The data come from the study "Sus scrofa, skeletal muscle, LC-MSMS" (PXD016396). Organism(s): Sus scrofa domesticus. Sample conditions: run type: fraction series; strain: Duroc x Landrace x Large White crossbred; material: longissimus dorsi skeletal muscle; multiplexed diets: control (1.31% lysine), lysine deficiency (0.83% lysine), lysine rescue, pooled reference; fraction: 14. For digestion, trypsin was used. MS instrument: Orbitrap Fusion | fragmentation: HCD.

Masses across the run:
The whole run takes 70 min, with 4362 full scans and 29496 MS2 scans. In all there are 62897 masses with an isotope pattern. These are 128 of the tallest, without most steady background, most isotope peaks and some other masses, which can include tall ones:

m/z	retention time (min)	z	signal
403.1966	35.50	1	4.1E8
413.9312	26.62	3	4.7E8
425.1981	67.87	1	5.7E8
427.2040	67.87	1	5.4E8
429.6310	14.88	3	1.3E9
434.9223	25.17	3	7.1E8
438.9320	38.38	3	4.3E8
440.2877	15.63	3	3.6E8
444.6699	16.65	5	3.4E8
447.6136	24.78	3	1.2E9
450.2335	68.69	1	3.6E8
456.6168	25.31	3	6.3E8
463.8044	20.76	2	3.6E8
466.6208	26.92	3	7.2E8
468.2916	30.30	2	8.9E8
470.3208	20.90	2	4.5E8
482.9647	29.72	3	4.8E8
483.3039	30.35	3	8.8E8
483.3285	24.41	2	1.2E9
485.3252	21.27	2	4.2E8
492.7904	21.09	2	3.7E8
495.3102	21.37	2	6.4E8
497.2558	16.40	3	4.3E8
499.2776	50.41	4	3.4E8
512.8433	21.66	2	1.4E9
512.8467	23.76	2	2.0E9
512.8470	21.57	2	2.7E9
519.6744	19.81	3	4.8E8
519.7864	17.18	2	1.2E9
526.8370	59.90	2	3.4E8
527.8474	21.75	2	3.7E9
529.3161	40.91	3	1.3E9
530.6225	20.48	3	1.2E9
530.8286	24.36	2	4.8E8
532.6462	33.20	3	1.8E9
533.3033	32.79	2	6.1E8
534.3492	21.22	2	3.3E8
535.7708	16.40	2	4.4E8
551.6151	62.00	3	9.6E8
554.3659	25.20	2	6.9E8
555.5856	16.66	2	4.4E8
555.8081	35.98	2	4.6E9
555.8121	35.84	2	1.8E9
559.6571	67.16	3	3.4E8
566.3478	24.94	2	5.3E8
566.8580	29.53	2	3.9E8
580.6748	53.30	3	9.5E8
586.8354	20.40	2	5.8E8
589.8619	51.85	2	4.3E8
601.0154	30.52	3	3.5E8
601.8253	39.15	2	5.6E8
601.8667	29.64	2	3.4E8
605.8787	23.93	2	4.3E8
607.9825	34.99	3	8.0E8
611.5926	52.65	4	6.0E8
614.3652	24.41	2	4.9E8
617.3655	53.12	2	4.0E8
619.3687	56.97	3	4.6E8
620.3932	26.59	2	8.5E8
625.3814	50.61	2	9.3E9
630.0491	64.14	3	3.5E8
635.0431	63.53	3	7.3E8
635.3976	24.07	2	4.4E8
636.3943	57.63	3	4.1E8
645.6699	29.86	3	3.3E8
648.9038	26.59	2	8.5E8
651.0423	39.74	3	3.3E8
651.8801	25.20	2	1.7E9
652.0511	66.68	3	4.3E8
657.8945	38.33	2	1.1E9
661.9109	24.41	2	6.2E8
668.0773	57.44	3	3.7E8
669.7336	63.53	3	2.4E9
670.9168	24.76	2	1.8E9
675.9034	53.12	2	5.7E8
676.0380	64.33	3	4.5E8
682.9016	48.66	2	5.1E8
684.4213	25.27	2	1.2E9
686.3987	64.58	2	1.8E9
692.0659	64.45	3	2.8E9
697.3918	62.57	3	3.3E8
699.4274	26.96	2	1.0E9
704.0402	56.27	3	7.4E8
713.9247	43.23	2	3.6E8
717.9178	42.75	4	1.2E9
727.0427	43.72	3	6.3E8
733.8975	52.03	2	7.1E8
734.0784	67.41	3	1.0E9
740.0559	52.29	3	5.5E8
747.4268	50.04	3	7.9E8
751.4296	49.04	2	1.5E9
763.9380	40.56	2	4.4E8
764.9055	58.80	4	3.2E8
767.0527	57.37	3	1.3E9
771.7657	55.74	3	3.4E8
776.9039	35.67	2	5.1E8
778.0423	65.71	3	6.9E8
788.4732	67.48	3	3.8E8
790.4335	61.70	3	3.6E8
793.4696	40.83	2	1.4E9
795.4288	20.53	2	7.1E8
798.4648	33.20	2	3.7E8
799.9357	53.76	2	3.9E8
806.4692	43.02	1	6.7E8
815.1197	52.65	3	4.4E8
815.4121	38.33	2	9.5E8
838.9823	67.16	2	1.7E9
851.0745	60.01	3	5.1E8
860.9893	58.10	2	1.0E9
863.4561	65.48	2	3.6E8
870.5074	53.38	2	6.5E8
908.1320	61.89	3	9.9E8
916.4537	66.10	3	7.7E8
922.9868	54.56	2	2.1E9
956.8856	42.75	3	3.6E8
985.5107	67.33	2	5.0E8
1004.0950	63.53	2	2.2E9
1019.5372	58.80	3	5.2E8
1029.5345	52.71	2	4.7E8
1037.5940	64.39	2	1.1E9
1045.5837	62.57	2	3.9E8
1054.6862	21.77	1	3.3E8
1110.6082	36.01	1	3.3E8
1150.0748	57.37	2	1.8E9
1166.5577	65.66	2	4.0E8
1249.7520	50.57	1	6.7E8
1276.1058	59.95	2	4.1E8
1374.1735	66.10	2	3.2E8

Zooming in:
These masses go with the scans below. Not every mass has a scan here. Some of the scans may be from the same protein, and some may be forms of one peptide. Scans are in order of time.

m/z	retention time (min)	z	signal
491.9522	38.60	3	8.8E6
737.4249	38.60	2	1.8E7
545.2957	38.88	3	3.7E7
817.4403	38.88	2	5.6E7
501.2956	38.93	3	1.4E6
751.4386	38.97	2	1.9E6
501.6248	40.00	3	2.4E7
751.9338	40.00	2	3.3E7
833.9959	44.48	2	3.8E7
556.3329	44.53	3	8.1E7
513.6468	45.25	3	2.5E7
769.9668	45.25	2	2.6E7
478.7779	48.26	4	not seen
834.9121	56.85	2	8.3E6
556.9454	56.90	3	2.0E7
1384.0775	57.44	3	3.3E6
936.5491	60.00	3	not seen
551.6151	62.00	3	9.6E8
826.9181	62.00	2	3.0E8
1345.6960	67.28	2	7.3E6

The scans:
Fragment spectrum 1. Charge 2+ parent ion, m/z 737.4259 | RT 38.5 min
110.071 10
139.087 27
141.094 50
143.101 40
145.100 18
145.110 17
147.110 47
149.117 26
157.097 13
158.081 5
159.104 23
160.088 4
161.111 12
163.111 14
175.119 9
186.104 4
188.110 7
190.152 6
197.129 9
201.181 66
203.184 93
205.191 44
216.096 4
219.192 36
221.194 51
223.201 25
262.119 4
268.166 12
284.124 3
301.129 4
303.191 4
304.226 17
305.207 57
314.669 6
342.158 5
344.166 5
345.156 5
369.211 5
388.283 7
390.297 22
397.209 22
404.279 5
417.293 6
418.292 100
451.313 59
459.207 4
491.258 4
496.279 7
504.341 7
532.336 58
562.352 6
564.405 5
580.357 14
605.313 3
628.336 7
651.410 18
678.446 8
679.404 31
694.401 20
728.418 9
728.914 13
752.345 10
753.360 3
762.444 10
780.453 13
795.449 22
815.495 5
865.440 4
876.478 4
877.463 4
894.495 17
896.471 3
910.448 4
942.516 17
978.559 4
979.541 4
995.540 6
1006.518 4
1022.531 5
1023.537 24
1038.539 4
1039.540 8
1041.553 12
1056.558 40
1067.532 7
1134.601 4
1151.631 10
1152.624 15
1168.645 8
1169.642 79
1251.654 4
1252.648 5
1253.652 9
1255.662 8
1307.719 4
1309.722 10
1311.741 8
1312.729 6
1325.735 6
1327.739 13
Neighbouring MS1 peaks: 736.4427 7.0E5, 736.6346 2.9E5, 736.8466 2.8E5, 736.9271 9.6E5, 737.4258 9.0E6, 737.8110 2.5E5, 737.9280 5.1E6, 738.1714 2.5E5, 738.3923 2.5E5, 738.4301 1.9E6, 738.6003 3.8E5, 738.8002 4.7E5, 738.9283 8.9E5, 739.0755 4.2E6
Peaks accounted for: 451.313 y1 +K[iTRAQ8plex], 580.357 y2 +E, 694.401 y3 +N, 795.449 y4 +T, 942.516 y5 +F, 1056.558 y6 +N, 418.292 b1 +[iTRAQ8plex]-I, 532.336 b2 +N, 679.404 b3 +F, 780.453 b4 +T, 894.495 b5 +N, 1023.537 b6 +E, 562.352 y2-H2O, 1038.539 y6-H2O, 1039.540 y6-NH3, 762.444 b4-H2O, 876.478 b5-H2O, 877.463 b5-NH3, 1006.518 b6-NH3, 390.297 a1, 504.341 a2, 651.410 a3, 995.540 a6, 728.418 p-H2O 2+, 728.914 p-NH3 2+
Top hit: [iTRAQ8plex]-INFTNEK[iTRAQ8plex]
P(correct): 0.99
Other candidates: n/a

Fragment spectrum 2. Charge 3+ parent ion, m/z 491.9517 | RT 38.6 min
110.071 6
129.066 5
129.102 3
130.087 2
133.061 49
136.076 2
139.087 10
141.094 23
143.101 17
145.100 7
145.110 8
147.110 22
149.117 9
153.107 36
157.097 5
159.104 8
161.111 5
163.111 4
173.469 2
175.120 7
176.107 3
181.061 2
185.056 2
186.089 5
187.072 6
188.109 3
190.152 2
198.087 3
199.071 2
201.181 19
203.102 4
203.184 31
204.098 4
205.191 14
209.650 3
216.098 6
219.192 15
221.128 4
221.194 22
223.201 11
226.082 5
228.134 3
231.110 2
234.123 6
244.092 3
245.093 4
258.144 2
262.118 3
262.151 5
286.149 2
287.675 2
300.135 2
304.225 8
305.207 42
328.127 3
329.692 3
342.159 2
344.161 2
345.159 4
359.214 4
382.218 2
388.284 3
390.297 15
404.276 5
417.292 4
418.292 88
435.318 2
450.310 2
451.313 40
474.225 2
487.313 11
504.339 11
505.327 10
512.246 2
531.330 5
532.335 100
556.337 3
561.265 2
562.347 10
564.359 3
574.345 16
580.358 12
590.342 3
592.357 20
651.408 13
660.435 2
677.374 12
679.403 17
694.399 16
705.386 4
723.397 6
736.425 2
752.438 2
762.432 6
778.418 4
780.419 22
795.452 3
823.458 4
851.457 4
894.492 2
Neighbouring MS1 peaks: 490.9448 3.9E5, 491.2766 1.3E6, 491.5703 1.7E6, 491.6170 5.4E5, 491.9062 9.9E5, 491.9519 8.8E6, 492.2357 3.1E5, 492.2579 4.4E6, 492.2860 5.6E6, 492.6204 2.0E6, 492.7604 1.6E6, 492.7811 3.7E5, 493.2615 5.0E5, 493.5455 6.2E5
Same neutral mass as scan 1, at another charge and at about the same time. Recurring here: scan 1's b1, b2, b3, b5, y1, y2, y3 and y4.
Peaks accounted for: 451.313 y1 +K[iTRAQ8plex], 580.358 y2 +E, 694.399 y3 +N, 795.452 y4 +T, 418.292 b1 +[iTRAQ8plex]-I, 532.335 b2 +N, 679.403 b3 +F, 894.492 b5 +TN, 562.347 y2-H2O, 677.374 y3-NH3, 778.418 y4-NH3, 762.432 b4-H2O, 390.297 a1, 504.339 a2, 651.408 a3
Top hit: [iTRAQ8plex]-INFTNEK[iTRAQ8plex]
P(correct): 0.99
Other candidates: n/a

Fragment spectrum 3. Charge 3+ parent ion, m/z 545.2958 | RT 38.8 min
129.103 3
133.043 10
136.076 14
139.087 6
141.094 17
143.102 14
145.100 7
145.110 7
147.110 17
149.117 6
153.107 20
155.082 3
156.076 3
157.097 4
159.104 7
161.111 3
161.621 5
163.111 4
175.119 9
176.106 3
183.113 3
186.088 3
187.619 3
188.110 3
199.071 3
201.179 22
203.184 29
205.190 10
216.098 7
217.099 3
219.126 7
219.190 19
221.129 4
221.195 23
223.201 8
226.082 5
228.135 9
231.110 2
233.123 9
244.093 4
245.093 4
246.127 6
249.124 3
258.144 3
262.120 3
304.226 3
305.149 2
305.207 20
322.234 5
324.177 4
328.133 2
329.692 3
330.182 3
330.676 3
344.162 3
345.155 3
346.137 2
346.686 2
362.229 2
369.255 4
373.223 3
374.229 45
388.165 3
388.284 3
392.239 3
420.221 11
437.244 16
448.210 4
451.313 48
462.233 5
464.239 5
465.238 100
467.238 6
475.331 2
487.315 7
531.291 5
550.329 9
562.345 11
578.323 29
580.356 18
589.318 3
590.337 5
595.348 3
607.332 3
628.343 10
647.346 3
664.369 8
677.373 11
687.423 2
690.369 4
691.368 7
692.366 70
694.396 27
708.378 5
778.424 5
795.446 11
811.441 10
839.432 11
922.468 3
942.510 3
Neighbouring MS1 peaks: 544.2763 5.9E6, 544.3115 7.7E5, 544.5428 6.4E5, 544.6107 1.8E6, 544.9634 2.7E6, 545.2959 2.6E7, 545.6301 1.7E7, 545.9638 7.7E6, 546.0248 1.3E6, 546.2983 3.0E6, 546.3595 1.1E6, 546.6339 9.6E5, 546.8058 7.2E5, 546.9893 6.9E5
Compared with scan 1, this peptide measures about 160.03 Da heavier. Shared peaks include that scan's y1, y2, y3, y4 and y5. Shifted by that mass: that scan's b1 to 578.323 (b2 here), b2 to 692.366 (b3 here), b3 to 839.432 (b4 here).
Peaks accounted for: 451.313 y1 +K[iTRAQ8plex], 580.356 y2 +E, 694.396 y3 +N, 795.446 y4 +T, 942.510 y5 +F, 465.238 b1 +[iTRAQ8plex]-C[Carbamidomethyl], 578.323 b2 +I, 692.366 b3 +N, 839.432 b4 +F, 562.345 y2-H2O, 677.373 y3-NH3, 778.424 y4-NH3, 922.468 b5-H2O, 437.244 a1, 550.329 a2, 664.369 a3, 811.441 a4, 133.043 imm(C(cam))
Top hit: [iTRAQ8plex]-C[Carbamidomethyl]INFTNEK[iTRAQ8plex]
P(correct): 0.99
Other candidates: n/a

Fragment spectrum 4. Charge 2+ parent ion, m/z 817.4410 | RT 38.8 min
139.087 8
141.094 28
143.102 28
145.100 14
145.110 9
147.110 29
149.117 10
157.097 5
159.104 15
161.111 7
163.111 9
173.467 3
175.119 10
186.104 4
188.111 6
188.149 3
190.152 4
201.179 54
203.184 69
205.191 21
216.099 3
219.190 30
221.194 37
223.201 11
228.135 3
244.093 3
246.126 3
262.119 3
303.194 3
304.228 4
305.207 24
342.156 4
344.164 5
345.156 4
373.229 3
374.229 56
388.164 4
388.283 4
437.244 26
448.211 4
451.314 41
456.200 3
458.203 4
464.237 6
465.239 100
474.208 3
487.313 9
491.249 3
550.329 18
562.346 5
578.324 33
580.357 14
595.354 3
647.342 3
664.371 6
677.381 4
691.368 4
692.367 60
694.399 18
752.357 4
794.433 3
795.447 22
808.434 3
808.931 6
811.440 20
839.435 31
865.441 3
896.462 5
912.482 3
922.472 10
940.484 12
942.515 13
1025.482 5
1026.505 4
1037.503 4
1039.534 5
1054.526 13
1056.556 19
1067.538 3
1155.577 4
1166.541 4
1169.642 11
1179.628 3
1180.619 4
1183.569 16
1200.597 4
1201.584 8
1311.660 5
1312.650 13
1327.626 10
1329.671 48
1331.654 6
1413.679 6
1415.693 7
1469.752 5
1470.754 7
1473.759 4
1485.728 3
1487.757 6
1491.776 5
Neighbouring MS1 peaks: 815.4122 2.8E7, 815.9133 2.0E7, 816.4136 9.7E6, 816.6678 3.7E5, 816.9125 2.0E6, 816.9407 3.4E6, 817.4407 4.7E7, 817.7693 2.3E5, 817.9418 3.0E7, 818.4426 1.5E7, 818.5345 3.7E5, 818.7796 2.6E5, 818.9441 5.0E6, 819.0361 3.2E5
The same neutral mass as scan 3, at another charge and at about the same time. Recurring here: that scan's b2, b3, b4, y1, y2, y3, y4 and y5.
Peaks accounted for: 451.314 y1 +K[iTRAQ8plex], 580.357 y2 +E, 694.399 y3 +N, 795.447 y4 +T, 942.515 y5 +F, 1056.556 y6 +N, 1169.642 y7 +I, 465.239 b1 +[iTRAQ8plex]-C[Carbamidomethyl], 578.324 b2 +I, 692.367 b3 +N, 839.435 b4 +F, 940.484 b5 +T, 1054.526 b6 +N, 1183.569 b7 +E, 562.346 y2-H2O, 1039.534 y6-NH3, 922.472 b5-H2O, 1037.503 b6-NH3, 1166.541 b7-NH3, 437.244 a1, 550.329 a2, 664.371 a3, 811.440 a4, 912.482 a5, 1155.577 a7, 808.434 p-H2O 2+, 808.931 p-NH3 2+
Top hit: [iTRAQ8plex]-C[Carbamidomethyl]INFTNEK[iTRAQ8plex]
P(correct): 0.99
Other candidates: n/a

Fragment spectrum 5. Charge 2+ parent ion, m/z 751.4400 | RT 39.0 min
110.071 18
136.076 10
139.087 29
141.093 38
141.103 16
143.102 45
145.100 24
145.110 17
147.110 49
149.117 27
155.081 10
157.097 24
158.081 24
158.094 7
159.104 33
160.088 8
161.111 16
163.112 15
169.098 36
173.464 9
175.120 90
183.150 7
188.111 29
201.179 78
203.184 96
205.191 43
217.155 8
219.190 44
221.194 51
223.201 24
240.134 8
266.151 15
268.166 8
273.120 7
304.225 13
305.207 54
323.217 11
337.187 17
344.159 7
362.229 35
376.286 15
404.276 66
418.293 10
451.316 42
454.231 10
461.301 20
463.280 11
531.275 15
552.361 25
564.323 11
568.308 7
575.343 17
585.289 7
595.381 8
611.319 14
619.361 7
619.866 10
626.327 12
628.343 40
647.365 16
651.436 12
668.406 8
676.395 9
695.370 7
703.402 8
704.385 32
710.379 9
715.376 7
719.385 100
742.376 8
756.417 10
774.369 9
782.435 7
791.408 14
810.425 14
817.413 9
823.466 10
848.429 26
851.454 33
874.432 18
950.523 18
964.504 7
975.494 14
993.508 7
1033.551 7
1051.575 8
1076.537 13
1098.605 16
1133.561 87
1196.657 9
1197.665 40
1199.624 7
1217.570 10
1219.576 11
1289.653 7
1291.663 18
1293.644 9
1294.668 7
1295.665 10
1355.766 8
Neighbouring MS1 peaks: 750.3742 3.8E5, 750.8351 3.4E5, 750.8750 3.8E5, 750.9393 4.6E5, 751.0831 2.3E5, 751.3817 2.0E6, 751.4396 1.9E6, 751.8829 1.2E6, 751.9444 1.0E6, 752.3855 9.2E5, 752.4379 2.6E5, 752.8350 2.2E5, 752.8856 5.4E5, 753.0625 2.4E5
Peaks accounted for: 451.316 y1 +K[iTRAQ8plex], 552.361 y2 +T, 651.436 y3 +V, 1098.605 y7, 404.276 b1 +[iTRAQ8plex]-V, 461.301 b2 +G, 575.343 b3 +N, 704.385 b4 +E, 851.454 b5 +F, 950.523 b6 +V, 1051.575 b7 +T, 1033.551 b7-H2O, 376.286 a1, 676.395 a4
Top hit: [iTRAQ8plex]-VGNEFVTK[iTRAQ8plex]
P(correct): 0.90
Other candidates: n/a

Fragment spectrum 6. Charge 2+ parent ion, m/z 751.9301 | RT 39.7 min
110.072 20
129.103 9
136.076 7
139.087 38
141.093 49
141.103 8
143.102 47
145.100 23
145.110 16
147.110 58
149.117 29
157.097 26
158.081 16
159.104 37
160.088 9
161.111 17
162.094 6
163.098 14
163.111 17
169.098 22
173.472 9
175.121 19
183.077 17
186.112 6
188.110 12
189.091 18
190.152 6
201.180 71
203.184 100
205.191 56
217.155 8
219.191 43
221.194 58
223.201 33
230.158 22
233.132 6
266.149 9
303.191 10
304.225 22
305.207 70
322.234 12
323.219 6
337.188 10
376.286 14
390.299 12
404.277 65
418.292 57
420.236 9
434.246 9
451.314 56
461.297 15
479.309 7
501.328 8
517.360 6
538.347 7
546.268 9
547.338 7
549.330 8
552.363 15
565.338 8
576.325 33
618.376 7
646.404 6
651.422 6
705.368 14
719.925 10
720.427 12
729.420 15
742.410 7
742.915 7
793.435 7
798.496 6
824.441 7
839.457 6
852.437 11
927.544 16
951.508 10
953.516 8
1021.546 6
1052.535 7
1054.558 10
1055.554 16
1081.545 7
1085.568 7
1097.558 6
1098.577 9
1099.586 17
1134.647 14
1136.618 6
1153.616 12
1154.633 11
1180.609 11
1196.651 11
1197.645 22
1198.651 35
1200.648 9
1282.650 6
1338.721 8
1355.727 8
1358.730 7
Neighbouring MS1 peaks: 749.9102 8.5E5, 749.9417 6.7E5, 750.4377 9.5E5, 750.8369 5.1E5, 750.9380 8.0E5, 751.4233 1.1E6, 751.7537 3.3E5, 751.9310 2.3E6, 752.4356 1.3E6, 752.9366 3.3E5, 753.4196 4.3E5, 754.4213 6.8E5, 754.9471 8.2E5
Compared with scan 5, this peptide measures about 0.98 Da heavier. Recurring here: that scan's b1, b2, y1, y2 and y3. Moved by the same mass: scan 5's b3 to 576.325, b4 to 705.368, b5 to 852.437, b6 to 951.508, b7 to 1052.535.
Peaks accounted for: 451.314 y1 +K[iTRAQ8plex], 552.363 y2 +T, 651.422 y3 +V, 798.496 y4 +F, 927.544 y5 +E, 1099.586 y7 +GN[Deamidated], 404.277 b1 +[iTRAQ8plex]-V, 461.297 b2 +G, 576.325 b3 +N[Deamidated], 705.368 b4 +E, 852.437 b5 +F, 951.508 b6 +V, 1052.535 b7 +T, 376.286 a1, 824.441 a5, 742.915 p-H2O 2+
Top hit: [iTRAQ8plex]-VGN[Deamidated]EFVTK[iTRAQ8plex]
P(correct): 0.99
Other candidates: n/a

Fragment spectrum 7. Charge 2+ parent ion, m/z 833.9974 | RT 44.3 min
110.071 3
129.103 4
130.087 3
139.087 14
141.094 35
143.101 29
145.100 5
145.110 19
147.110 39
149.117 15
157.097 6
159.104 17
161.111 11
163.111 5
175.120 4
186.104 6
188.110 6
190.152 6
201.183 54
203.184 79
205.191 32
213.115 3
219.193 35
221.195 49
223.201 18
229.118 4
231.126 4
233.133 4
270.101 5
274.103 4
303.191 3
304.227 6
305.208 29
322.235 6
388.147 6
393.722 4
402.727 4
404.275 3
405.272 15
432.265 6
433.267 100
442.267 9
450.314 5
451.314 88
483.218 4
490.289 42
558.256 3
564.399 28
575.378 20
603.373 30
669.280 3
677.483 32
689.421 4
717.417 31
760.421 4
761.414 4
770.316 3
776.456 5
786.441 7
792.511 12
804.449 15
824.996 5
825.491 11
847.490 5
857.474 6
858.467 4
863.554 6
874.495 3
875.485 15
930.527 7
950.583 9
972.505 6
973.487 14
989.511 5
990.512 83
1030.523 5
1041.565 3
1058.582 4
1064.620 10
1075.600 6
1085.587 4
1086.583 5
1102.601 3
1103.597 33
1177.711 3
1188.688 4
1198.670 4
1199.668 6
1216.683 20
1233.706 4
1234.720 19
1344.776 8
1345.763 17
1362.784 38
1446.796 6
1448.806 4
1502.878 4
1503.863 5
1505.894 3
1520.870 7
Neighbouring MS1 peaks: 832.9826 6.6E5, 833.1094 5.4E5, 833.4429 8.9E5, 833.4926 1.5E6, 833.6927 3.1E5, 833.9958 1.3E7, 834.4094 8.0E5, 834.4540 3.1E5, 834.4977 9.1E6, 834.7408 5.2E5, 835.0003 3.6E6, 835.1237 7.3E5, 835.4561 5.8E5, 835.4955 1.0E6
Peaks accounted for: 451.314 y1 +K[iTRAQ8plex], 564.399 y2 +L, 677.483 y3 +L, 792.511 y4 +D, 863.554 y5 +A, 950.583 y6 +S, 1064.620 y7 +N, 1177.711 y8 +L, 1234.720 y9 +G, 433.267 b1 +[iTRAQ8plex]-Q, 490.289 b2 +G, 603.373 b3 +L, 717.417 b4 +N, 804.449 b5 +S, 875.485 b6 +A, 990.512 b7 +D, 1103.597 b8 +L, 1216.683 b9 +L, 786.441 b5-H2O, 857.474 b6-H2O, 858.467 b6-NH3, 972.505 b7-H2O, 973.487 b7-NH3, 1085.587 b8-H2O, 1198.670 b9-H2O, 405.272 a1, 575.378 a3, 689.421 a4, 776.456 a5, 847.490 a6, 1075.600 a8, 1188.688 a9, 824.996 p-H2O 2+, 825.491 p-NH3 2+, 229.118 int DL, 274.103 int SAD, 388.147 int NSAD
Top hit: [iTRAQ8plex]-QGLNSADLLK[iTRAQ8plex]
P(correct): 0.99
Other candidates: n/a

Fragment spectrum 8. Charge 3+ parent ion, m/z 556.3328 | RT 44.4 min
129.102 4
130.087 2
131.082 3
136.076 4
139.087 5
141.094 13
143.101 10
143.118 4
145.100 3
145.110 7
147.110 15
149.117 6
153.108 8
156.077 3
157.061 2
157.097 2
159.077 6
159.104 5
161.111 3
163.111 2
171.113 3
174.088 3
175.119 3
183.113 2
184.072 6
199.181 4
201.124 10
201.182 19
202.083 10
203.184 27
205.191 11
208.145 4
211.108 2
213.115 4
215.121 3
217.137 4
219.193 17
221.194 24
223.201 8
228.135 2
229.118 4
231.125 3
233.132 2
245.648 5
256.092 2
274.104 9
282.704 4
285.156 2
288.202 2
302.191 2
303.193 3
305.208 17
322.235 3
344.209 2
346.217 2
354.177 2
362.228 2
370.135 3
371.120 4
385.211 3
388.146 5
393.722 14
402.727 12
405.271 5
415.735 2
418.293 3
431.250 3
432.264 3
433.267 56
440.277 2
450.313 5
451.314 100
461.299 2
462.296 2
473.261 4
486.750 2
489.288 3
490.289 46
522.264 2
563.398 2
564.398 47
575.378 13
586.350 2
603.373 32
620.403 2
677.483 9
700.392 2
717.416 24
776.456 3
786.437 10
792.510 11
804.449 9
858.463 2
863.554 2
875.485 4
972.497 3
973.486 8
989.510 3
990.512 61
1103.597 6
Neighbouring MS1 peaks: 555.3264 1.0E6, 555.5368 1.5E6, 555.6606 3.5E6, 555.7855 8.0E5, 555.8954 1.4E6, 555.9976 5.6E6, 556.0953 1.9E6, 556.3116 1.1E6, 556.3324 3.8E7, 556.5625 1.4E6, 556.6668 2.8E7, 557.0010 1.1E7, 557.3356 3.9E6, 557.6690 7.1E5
Same neutral mass as scan 7, in a different charge state and at about the same time. Shared peaks include scan 7's b6, b7, b8, y1, y2, y3, y4 and y5.
Peaks accounted for: 451.314 y1 +K[iTRAQ8plex], 564.398 y2 +L, 282.704 y2 2+, 677.483 y3 +L, 792.510 y4 +D, 863.554 y5 +A, 433.267 b1 +[iTRAQ8plex]-Q, 490.289 b2 +G, 603.373 b3 +L, 717.416 b4 +N, 804.449 b5 +S, 875.485 b6 +A, 990.512 b7 +D, 1103.597 b8 +L, 473.261 b2-NH3, 586.350 b3-NH3, 700.392 b4-NH3, 786.437 b5-H2O, 858.463 b6-NH3, 972.497 b7-H2O, 973.486 b7-NH3, 405.271 a1, 462.296 a2, 575.378 a3, 776.456 a5, 131.082 int SA-CO, 143.118 int GL-CO, 159.077 int SA, 171.113 int GL, 174.088 int NS-CO, 184.072 int NS-H2O, 201.124 int DL-CO, 202.083 int NS, 228.135 int LN, 229.118 int DL, 256.092 int SAD-H2O, 274.104 int SAD, 285.156 int GLN, 388.146 int NSAD
Top hit: [iTRAQ8plex]-QGLNSADLLK[iTRAQ8plex]
P(correct): 0.99
Other candidates: n/a

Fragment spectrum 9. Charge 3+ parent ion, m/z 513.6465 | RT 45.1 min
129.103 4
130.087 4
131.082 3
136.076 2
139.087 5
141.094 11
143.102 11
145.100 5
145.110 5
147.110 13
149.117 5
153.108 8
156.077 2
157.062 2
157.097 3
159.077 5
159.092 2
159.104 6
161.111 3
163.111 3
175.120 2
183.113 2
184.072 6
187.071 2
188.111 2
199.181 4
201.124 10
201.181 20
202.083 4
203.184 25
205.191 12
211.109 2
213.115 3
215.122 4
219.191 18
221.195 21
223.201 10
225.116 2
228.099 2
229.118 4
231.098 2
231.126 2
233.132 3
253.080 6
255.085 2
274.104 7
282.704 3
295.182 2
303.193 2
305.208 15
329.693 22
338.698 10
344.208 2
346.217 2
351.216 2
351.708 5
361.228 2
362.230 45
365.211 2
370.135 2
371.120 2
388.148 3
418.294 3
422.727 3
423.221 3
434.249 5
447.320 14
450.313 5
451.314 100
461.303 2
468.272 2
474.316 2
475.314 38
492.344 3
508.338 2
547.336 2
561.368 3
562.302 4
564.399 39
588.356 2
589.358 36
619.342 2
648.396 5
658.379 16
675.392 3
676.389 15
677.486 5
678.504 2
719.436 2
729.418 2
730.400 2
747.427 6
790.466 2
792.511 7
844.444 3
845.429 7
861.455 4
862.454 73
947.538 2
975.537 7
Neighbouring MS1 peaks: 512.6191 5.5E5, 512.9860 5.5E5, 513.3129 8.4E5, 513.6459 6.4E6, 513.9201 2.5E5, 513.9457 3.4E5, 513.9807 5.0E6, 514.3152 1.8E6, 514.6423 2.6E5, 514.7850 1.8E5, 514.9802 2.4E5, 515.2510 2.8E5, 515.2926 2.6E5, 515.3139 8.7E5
Against scan 8, this peptide measures about 128.06 Da lighter. The peaks in common include that scan's y1, y2, y2 2+, y3 and y4. Moved by the same mass: scan 8's b2 to 362.230 (b1 here), b3 to 475.314 (b2 here), b4 to 589.358 (b3 here), b5 to 676.389 (b4 here), b6 to 747.427 (b5 here).
Peaks accounted for: 451.314 y1 +K[iTRAQ8plex], 564.399 y2 +L, 282.704 y2 2+, 677.486 y3 +L, 792.511 y4 +D, 362.230 b1 +[iTRAQ8plex]-G, 475.314 b2 +L, 589.358 b3 +N, 676.389 b4 +S, 747.427 b5 +A, 862.454 b6 +D, 975.537 b7 +L, 658.379 b4-H2O, 729.418 b5-H2O, 730.400 b5-NH3, 844.444 b6-H2O, 845.429 b6-NH3, 447.320 a2, 561.368 a3, 648.396 a4, 719.436 a5, 947.538 a7, 131.082 int SA-CO, 159.077 int SA, 184.072 int NS-H2O, 187.071 int AD, 201.124 int DL-CO, 202.083 int NS, 229.118 int DL, 274.104 int SAD
Top hit: [iTRAQ8plex]-GLNSADLLK[iTRAQ8plex]
P(correct): 0.99
Other candidates: n/a

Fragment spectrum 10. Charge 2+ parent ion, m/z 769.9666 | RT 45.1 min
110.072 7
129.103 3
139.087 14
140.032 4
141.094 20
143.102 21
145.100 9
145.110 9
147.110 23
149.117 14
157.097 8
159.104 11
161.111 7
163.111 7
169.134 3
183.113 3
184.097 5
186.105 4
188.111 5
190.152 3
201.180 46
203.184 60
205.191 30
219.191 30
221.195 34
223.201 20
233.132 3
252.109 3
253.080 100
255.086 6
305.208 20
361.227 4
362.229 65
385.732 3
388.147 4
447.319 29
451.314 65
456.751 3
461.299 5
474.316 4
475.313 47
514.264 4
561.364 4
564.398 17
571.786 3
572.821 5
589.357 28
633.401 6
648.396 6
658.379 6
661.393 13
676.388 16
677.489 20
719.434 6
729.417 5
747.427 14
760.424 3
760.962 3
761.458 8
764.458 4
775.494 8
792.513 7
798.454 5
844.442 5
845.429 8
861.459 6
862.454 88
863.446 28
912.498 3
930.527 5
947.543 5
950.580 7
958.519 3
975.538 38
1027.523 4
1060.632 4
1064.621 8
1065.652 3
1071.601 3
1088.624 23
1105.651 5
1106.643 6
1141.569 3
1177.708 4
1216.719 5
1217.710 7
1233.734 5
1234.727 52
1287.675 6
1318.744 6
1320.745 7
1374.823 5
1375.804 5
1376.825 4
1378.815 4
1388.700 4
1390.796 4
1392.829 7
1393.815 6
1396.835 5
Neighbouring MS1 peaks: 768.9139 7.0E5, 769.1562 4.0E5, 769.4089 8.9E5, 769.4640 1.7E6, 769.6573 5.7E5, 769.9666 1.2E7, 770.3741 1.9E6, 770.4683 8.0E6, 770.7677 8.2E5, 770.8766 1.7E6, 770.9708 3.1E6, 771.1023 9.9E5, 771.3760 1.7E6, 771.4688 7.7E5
The same neutral mass as scan 9, at another charge and at about the same time. Shared peaks include that scan's b4, b5, b6, b7, y1, y2, y3 and y4.
Peaks accounted for: 451.314 y1 +K[iTRAQ8plex], 564.398 y2 +L, 677.489 y3 +L, 792.513 y4 +D, 950.580 y6 +SA, 1064.621 y7 +N, 1177.708 y8 +L, 362.229 b1 +[iTRAQ8plex]-G, 475.313 b2 +L, 589.357 b3 +N, 676.388 b4 +S, 747.427 b5 +A, 862.454 b6 +D, 975.538 b7 +L, 1088.624 b8 +L, 775.494 y4-NH3, 658.379 b4-H2O, 729.417 b5-H2O, 844.442 b6-H2O, 845.429 b6-NH3, 958.519 b7-NH3, 1071.601 b8-NH3, 447.319 a2, 561.364 a3, 648.396 a4, 719.434 a5, 947.543 a7, 1060.632 a8, 760.962 p-H2O 2+, 761.458 p-NH3 2+, 388.147 int NSAD
Top hit: [iTRAQ8plex]-GLNSADLLK[iTRAQ8plex]
P(correct): 0.99
Other candidates: n/a

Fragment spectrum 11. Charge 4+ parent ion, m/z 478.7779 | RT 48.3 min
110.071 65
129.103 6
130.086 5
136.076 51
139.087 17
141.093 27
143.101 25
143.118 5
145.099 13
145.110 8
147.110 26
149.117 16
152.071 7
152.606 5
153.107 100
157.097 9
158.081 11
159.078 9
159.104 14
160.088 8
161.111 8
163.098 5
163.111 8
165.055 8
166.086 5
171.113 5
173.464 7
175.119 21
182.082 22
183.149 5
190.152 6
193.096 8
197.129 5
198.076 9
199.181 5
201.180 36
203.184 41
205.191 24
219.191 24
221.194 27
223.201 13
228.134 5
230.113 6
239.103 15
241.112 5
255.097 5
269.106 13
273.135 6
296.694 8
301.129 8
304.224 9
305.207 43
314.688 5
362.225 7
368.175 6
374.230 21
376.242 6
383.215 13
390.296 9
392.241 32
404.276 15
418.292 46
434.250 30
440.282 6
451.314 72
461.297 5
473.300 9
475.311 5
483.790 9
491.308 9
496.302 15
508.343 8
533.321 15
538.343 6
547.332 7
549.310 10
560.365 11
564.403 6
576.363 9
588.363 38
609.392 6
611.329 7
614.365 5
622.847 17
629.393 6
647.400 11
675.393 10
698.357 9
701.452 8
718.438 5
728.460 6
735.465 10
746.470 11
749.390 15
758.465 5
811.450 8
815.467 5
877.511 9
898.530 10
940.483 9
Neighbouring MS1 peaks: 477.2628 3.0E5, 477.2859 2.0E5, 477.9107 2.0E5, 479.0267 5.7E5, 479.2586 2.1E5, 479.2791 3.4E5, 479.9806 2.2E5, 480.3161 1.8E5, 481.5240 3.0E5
Peaks accounted for: 451.314 y1 +K[iTRAQ8plex], 564.403 y2 +L, 735.465 y4 +GN, 898.530 y5 +Y, 418.292 b1 +[iTRAQ8plex]-L, 576.363 b3 +TG, 647.400 b4 +A, 746.470 b5 +V, 877.511 b6 +M, 718.438 y4-NH3, 629.393 b4-H2O, 728.460 b5-H2O, 390.296 a1, 228.134 int GAV, 230.113 int TGA, 368.175 int VMH, 110.071 imm(H), 136.076 imm(Y)
Top hit: [iTRAQ8plex]-LTGAVMHYGNLK[iTRAQ8plex]
P(correct): 0.99
Other candidates: n/a

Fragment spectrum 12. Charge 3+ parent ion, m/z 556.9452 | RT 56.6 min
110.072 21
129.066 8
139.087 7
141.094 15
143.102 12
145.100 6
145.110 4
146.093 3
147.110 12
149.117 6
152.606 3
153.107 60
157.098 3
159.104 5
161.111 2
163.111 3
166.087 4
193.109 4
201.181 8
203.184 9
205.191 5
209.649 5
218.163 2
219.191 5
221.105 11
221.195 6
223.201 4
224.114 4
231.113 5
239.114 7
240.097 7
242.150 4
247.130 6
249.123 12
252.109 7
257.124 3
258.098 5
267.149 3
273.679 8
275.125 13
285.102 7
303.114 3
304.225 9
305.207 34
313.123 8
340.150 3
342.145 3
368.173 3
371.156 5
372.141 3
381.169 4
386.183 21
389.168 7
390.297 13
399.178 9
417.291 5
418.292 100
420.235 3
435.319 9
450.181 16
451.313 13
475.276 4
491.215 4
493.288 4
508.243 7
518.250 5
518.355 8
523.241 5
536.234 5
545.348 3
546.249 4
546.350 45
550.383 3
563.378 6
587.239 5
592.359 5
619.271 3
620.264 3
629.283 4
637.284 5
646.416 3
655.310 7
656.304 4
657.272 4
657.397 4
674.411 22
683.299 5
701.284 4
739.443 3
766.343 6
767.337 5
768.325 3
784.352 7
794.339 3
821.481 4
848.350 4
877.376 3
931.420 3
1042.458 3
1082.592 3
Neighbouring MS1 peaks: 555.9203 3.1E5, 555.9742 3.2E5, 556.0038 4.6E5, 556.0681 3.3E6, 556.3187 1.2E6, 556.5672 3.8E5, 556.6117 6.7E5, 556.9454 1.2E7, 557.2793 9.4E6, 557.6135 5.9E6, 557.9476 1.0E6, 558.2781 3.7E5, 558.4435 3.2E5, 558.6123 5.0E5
Peaks accounted for: 166.087 y1 +F, 313.123 y2 +M[Oxidation], 450.181 y3 +H, 587.239 y4 +H, 701.284 y5 +N, 848.350 y6 +F, 418.292 b1 +[iTRAQ8plex]-L, 546.350 b2 +Q, 674.411 b3 +Q, 821.481 b4 +F, 1082.592 b6 +FN, 249.123 y2-CH4SO, 386.183 y3-CH4SO, 523.241 y4-CH4SO, 637.284 y5-CH4SO, 784.352 y6-CH4SO, 931.420 y7-CH4SO, 657.397 b3-NH3, 390.297 a1, 518.355 a2, 646.416 a3, 389.168 int NHH, 399.178 int FNH, 536.234 int FNHH, 546.249 int FFNH, 110.072 imm(H)
Top hit: [iTRAQ8plex]-LQQFFNHHM[Oxidation]F
P(correct): 0.98
Other candidates: n/a

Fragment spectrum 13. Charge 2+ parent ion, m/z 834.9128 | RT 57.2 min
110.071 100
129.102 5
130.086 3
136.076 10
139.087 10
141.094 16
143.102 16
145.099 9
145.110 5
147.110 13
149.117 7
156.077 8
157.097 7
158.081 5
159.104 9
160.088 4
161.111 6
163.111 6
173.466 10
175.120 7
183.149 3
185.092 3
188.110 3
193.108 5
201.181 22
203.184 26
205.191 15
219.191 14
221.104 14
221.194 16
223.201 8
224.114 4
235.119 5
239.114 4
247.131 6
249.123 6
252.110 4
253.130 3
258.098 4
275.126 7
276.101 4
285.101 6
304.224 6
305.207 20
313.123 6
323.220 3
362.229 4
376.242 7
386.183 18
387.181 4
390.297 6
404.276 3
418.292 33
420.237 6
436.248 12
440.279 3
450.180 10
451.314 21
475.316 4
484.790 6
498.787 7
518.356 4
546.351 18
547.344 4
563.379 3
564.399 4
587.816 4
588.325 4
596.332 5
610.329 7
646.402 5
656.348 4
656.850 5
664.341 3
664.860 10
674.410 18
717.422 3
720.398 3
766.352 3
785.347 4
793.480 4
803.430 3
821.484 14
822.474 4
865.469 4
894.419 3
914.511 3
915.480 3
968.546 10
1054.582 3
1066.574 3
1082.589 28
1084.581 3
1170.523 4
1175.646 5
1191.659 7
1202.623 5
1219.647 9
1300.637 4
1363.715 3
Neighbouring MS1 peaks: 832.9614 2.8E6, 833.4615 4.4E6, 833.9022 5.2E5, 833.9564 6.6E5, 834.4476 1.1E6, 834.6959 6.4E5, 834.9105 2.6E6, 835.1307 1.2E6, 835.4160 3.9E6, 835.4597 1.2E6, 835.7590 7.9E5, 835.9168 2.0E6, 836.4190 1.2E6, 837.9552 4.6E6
The same neutral mass as scan 12, at another charge. Shared peaks include that scan's b1, b2, b3, b4, b6, y2 and y3.
Peaks accounted for: 313.123 y2 +M[Oxidation]F, 450.180 y3 +H, 418.292 b1 +[iTRAQ8plex]-L, 546.351 b2 +Q, 674.410 b3 +Q, 821.484 b4 +F, 968.546 b5 +F, 1082.589 b6 +N, 1219.647 b7 +H, 610.329 b7 2+, 249.123 y2-CH4SO, 386.183 y3-CH4SO, 1202.623 b7-NH3, 390.297 a1, 518.356 a2, 793.480 a4, 1191.659 a7, 110.071 imm(H)
Top hit: [iTRAQ8plex]-LQQFFNHHM[Oxidation]F
P(correct): 0.98
Other candidates: n/a

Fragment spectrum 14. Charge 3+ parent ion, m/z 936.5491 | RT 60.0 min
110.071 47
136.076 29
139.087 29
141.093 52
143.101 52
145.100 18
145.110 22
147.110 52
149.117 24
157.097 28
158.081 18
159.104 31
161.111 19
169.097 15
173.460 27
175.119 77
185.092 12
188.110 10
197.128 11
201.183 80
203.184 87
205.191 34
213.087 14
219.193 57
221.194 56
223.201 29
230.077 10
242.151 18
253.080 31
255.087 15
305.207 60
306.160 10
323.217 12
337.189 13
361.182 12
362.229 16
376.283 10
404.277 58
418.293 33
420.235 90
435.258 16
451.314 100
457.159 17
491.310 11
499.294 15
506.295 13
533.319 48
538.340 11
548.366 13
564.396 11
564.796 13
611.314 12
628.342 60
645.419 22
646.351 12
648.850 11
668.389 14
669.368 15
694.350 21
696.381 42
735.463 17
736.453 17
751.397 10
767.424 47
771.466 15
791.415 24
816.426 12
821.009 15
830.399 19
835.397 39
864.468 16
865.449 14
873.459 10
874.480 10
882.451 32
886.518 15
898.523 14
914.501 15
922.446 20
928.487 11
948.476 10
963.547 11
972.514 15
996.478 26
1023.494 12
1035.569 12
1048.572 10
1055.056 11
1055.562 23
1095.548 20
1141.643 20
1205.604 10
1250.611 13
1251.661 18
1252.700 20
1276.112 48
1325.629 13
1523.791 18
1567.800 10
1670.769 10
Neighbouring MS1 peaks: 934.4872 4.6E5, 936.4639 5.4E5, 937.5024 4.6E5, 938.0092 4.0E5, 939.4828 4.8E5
Peaks accounted for: 451.314 y1 +K[iTRAQ8plex], 564.396 y2 +L, 735.463 y4 +GN, 898.523 y5 +Y, 1035.569 y6 +H, 404.277 b1 +[iTRAQ8plex]-V, 491.310 b2 +S, 771.466 b9 2+, 821.009 b10 2+ +V, 886.518 b11 2+ +M, 376.283 a1, 110.071 imm(H), 136.076 imm(Y), 305.207 cleaved tag
Top hit: [iTRAQ8plex]-VSIYK[iTRAQ8plex]LTGAVMHYGNLK[iTRAQ8plex] at M+1
P(correct): 0.90
Other candidates: n/a

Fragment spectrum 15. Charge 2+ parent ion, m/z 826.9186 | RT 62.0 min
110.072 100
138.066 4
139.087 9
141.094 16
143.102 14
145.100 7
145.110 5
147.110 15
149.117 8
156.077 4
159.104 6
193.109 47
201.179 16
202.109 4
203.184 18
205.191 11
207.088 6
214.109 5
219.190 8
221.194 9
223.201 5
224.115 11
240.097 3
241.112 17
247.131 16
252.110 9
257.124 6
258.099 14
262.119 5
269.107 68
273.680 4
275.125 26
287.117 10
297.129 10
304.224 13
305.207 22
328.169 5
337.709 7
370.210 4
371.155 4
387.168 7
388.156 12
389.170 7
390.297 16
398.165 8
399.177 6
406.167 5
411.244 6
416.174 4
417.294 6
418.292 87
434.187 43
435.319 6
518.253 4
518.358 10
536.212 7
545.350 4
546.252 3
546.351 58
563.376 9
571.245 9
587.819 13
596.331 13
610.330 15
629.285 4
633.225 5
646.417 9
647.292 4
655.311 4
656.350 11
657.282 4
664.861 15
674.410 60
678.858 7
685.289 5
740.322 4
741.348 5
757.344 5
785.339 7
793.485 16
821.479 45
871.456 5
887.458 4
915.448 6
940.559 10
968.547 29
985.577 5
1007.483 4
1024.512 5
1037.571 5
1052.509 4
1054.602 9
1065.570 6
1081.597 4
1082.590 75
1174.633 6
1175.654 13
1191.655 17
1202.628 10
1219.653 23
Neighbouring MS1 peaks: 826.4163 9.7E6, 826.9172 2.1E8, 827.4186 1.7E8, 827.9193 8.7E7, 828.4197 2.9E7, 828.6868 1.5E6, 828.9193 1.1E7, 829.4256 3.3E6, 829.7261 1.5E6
Relative to scan 13, this peptide measures about 15.99 Da lighter. Shared peaks include scan 13's b1, b2, b3, b4, b5, b6, b7 and b7 2+. Moved by the same mass: that scan's y2 to 297.129, y3 to 434.187.
Peaks accounted for: 297.129 y2 +MF, 434.187 y3 +H, 571.245 y4 +H, 685.289 y5 +N, 418.292 b1 +[iTRAQ8plex]-L, 546.351 b2 +Q, 674.410 b3 +Q, 821.479 b4 +F, 968.547 b5 +F, 1082.590 b6 +N, 1219.653 b7 +H, 610.330 b7 2+, 678.858 b8 2+ +H, 416.174 y3-H2O, 1065.570 b6-NH3, 1202.628 b7-NH3, 390.297 a1, 518.358 a2, 646.417 a3, 793.485 a4, 940.559 a5, 1054.602 a6, 1191.655 a7, 224.115 int NH-CO, 241.112 int HM-CO, 247.131 int HH-CO, 252.110 int NH, 257.124 int QQ, 262.119 int FN, 269.107 int HM, 275.125 int HH, 389.170 int NHH, 399.177 int FNH, 406.167 int HHM, 110.072 imm(H)
Top hit: [iTRAQ8plex]-LQQFFNHHMF
P(correct): 0.99
Other candidates: n/a

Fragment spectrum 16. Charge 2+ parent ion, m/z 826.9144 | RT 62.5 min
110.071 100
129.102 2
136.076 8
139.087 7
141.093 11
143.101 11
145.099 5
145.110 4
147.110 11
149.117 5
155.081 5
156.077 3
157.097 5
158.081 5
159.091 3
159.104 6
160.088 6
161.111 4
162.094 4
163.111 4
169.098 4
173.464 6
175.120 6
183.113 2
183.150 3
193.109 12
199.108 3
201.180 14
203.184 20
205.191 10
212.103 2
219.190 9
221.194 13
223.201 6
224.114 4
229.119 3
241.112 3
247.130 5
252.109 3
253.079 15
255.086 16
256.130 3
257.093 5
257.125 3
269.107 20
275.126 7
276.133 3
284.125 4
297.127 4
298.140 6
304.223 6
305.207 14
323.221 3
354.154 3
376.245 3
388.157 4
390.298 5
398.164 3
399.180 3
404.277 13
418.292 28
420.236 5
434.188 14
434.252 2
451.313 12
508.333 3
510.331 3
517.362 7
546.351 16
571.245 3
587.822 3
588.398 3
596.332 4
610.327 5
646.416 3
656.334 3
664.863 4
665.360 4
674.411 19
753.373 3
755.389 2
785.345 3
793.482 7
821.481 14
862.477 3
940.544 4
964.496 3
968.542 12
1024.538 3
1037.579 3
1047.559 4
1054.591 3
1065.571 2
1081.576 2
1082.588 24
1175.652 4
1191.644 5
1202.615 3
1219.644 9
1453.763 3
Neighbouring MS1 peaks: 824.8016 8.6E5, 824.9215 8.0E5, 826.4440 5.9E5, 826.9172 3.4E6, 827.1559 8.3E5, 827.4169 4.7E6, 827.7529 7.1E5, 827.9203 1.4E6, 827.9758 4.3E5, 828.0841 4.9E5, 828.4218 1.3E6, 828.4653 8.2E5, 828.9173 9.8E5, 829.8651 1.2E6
The same precursor as scan 15. Shared peaks include scan 15's b4, b5, b6, b7, b7 2+, y2, y3 and y4.
Peaks accounted for: 297.127 y2 +MF, 434.188 y3 +H, 571.245 y4 +H, 418.292 b1 +[iTRAQ8plex]-L, 546.351 b2 +Q, 674.411 b3 +Q, 821.481 b4 +F, 968.542 b5 +F, 1082.588 b6 +N, 1219.644 b7 +H, 610.327 b7 2+, 1065.571 b6-NH3, 1202.615 b7-NH3, 390.298 a1, 646.416 a3, 793.482 a4, 1054.591 a6, 1191.644 a7, 110.071 imm(H)
Top hit: [iTRAQ8plex]-LQQFFNHHMF
P(correct): 0.99
Other candidates: n/a

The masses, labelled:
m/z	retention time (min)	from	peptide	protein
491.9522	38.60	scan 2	[iTRAQ8plex]-INFTNEK[iTRAQ8plex]	MYH1 (or a close relative)
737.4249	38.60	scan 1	[iTRAQ8plex]-INFTNEK[iTRAQ8plex]	MYH1 (or a close relative)
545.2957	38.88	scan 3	[iTRAQ8plex]-C[Carbamidomethyl]INFTNEK[iTRAQ8plex]	MYH1 (or a close relative)
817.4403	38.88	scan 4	[iTRAQ8plex]-C[Carbamidomethyl]INFTNEK[iTRAQ8plex]	MYH1 (or a close relative)
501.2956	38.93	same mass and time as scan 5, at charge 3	[iTRAQ8plex]-VGNEFVTK[iTRAQ8plex]	MYH1 (or a close relative)
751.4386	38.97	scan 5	[iTRAQ8plex]-VGNEFVTK[iTRAQ8plex]	MYH1 (or a close relative)
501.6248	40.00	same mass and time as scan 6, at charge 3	[iTRAQ8plex]-VGN[Deamidated]EFVTK[iTRAQ8plex]	MYH1 (or a close relative)
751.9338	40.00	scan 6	[iTRAQ8plex]-VGN[Deamidated]EFVTK[iTRAQ8plex]	MYH1 (or a close relative)
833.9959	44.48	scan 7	[iTRAQ8plex]-QGLNSADLLK[iTRAQ8plex]	MYH1 (or a close relative)
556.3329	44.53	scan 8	[iTRAQ8plex]-QGLNSADLLK[iTRAQ8plex]	MYH1 (or a close relative)
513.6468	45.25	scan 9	[iTRAQ8plex]-GLNSADLLK[iTRAQ8plex]	MYH1 (or a close relative)
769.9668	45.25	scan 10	[iTRAQ8plex]-GLNSADLLK[iTRAQ8plex]	MYH1 (or a close relative)
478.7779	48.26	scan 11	[iTRAQ8plex]-LTGAVMHYGNLK[iTRAQ8plex]	MYH1 (or a close relative)
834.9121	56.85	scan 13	[iTRAQ8plex]-LQQFFNHHM[Oxidation]F	MYH1 (or a close relative)
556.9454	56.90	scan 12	[iTRAQ8plex]-LQQFFNHHM[Oxidation]F	MYH1 (or a close relative)
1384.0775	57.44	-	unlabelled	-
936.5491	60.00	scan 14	[iTRAQ8plex]-VSIYK[iTRAQ8plex]LTGAVMHYGNLK[iTRAQ8plex] at M+1	MYH1 (or a close relative)
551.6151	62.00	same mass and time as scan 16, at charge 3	[iTRAQ8plex]-LQQFFNHHMF	MYH1 (or a close relative)
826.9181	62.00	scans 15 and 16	[iTRAQ8plex]-LQQFFNHHMF	MYH1 (or a close relative)
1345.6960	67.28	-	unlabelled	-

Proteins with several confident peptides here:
- Scans 1, 2, 3, 4, 5, 6, 7, 8, 9, 10, 11, 12, 13, 14, 15 and 16: 8 peptides of Myosin-1 (MYH1, Q9TV61). These scans cover residues 350-366, 391-400, 409-416 and 480-497 of its 1939 residues. Each could also come from a close relative.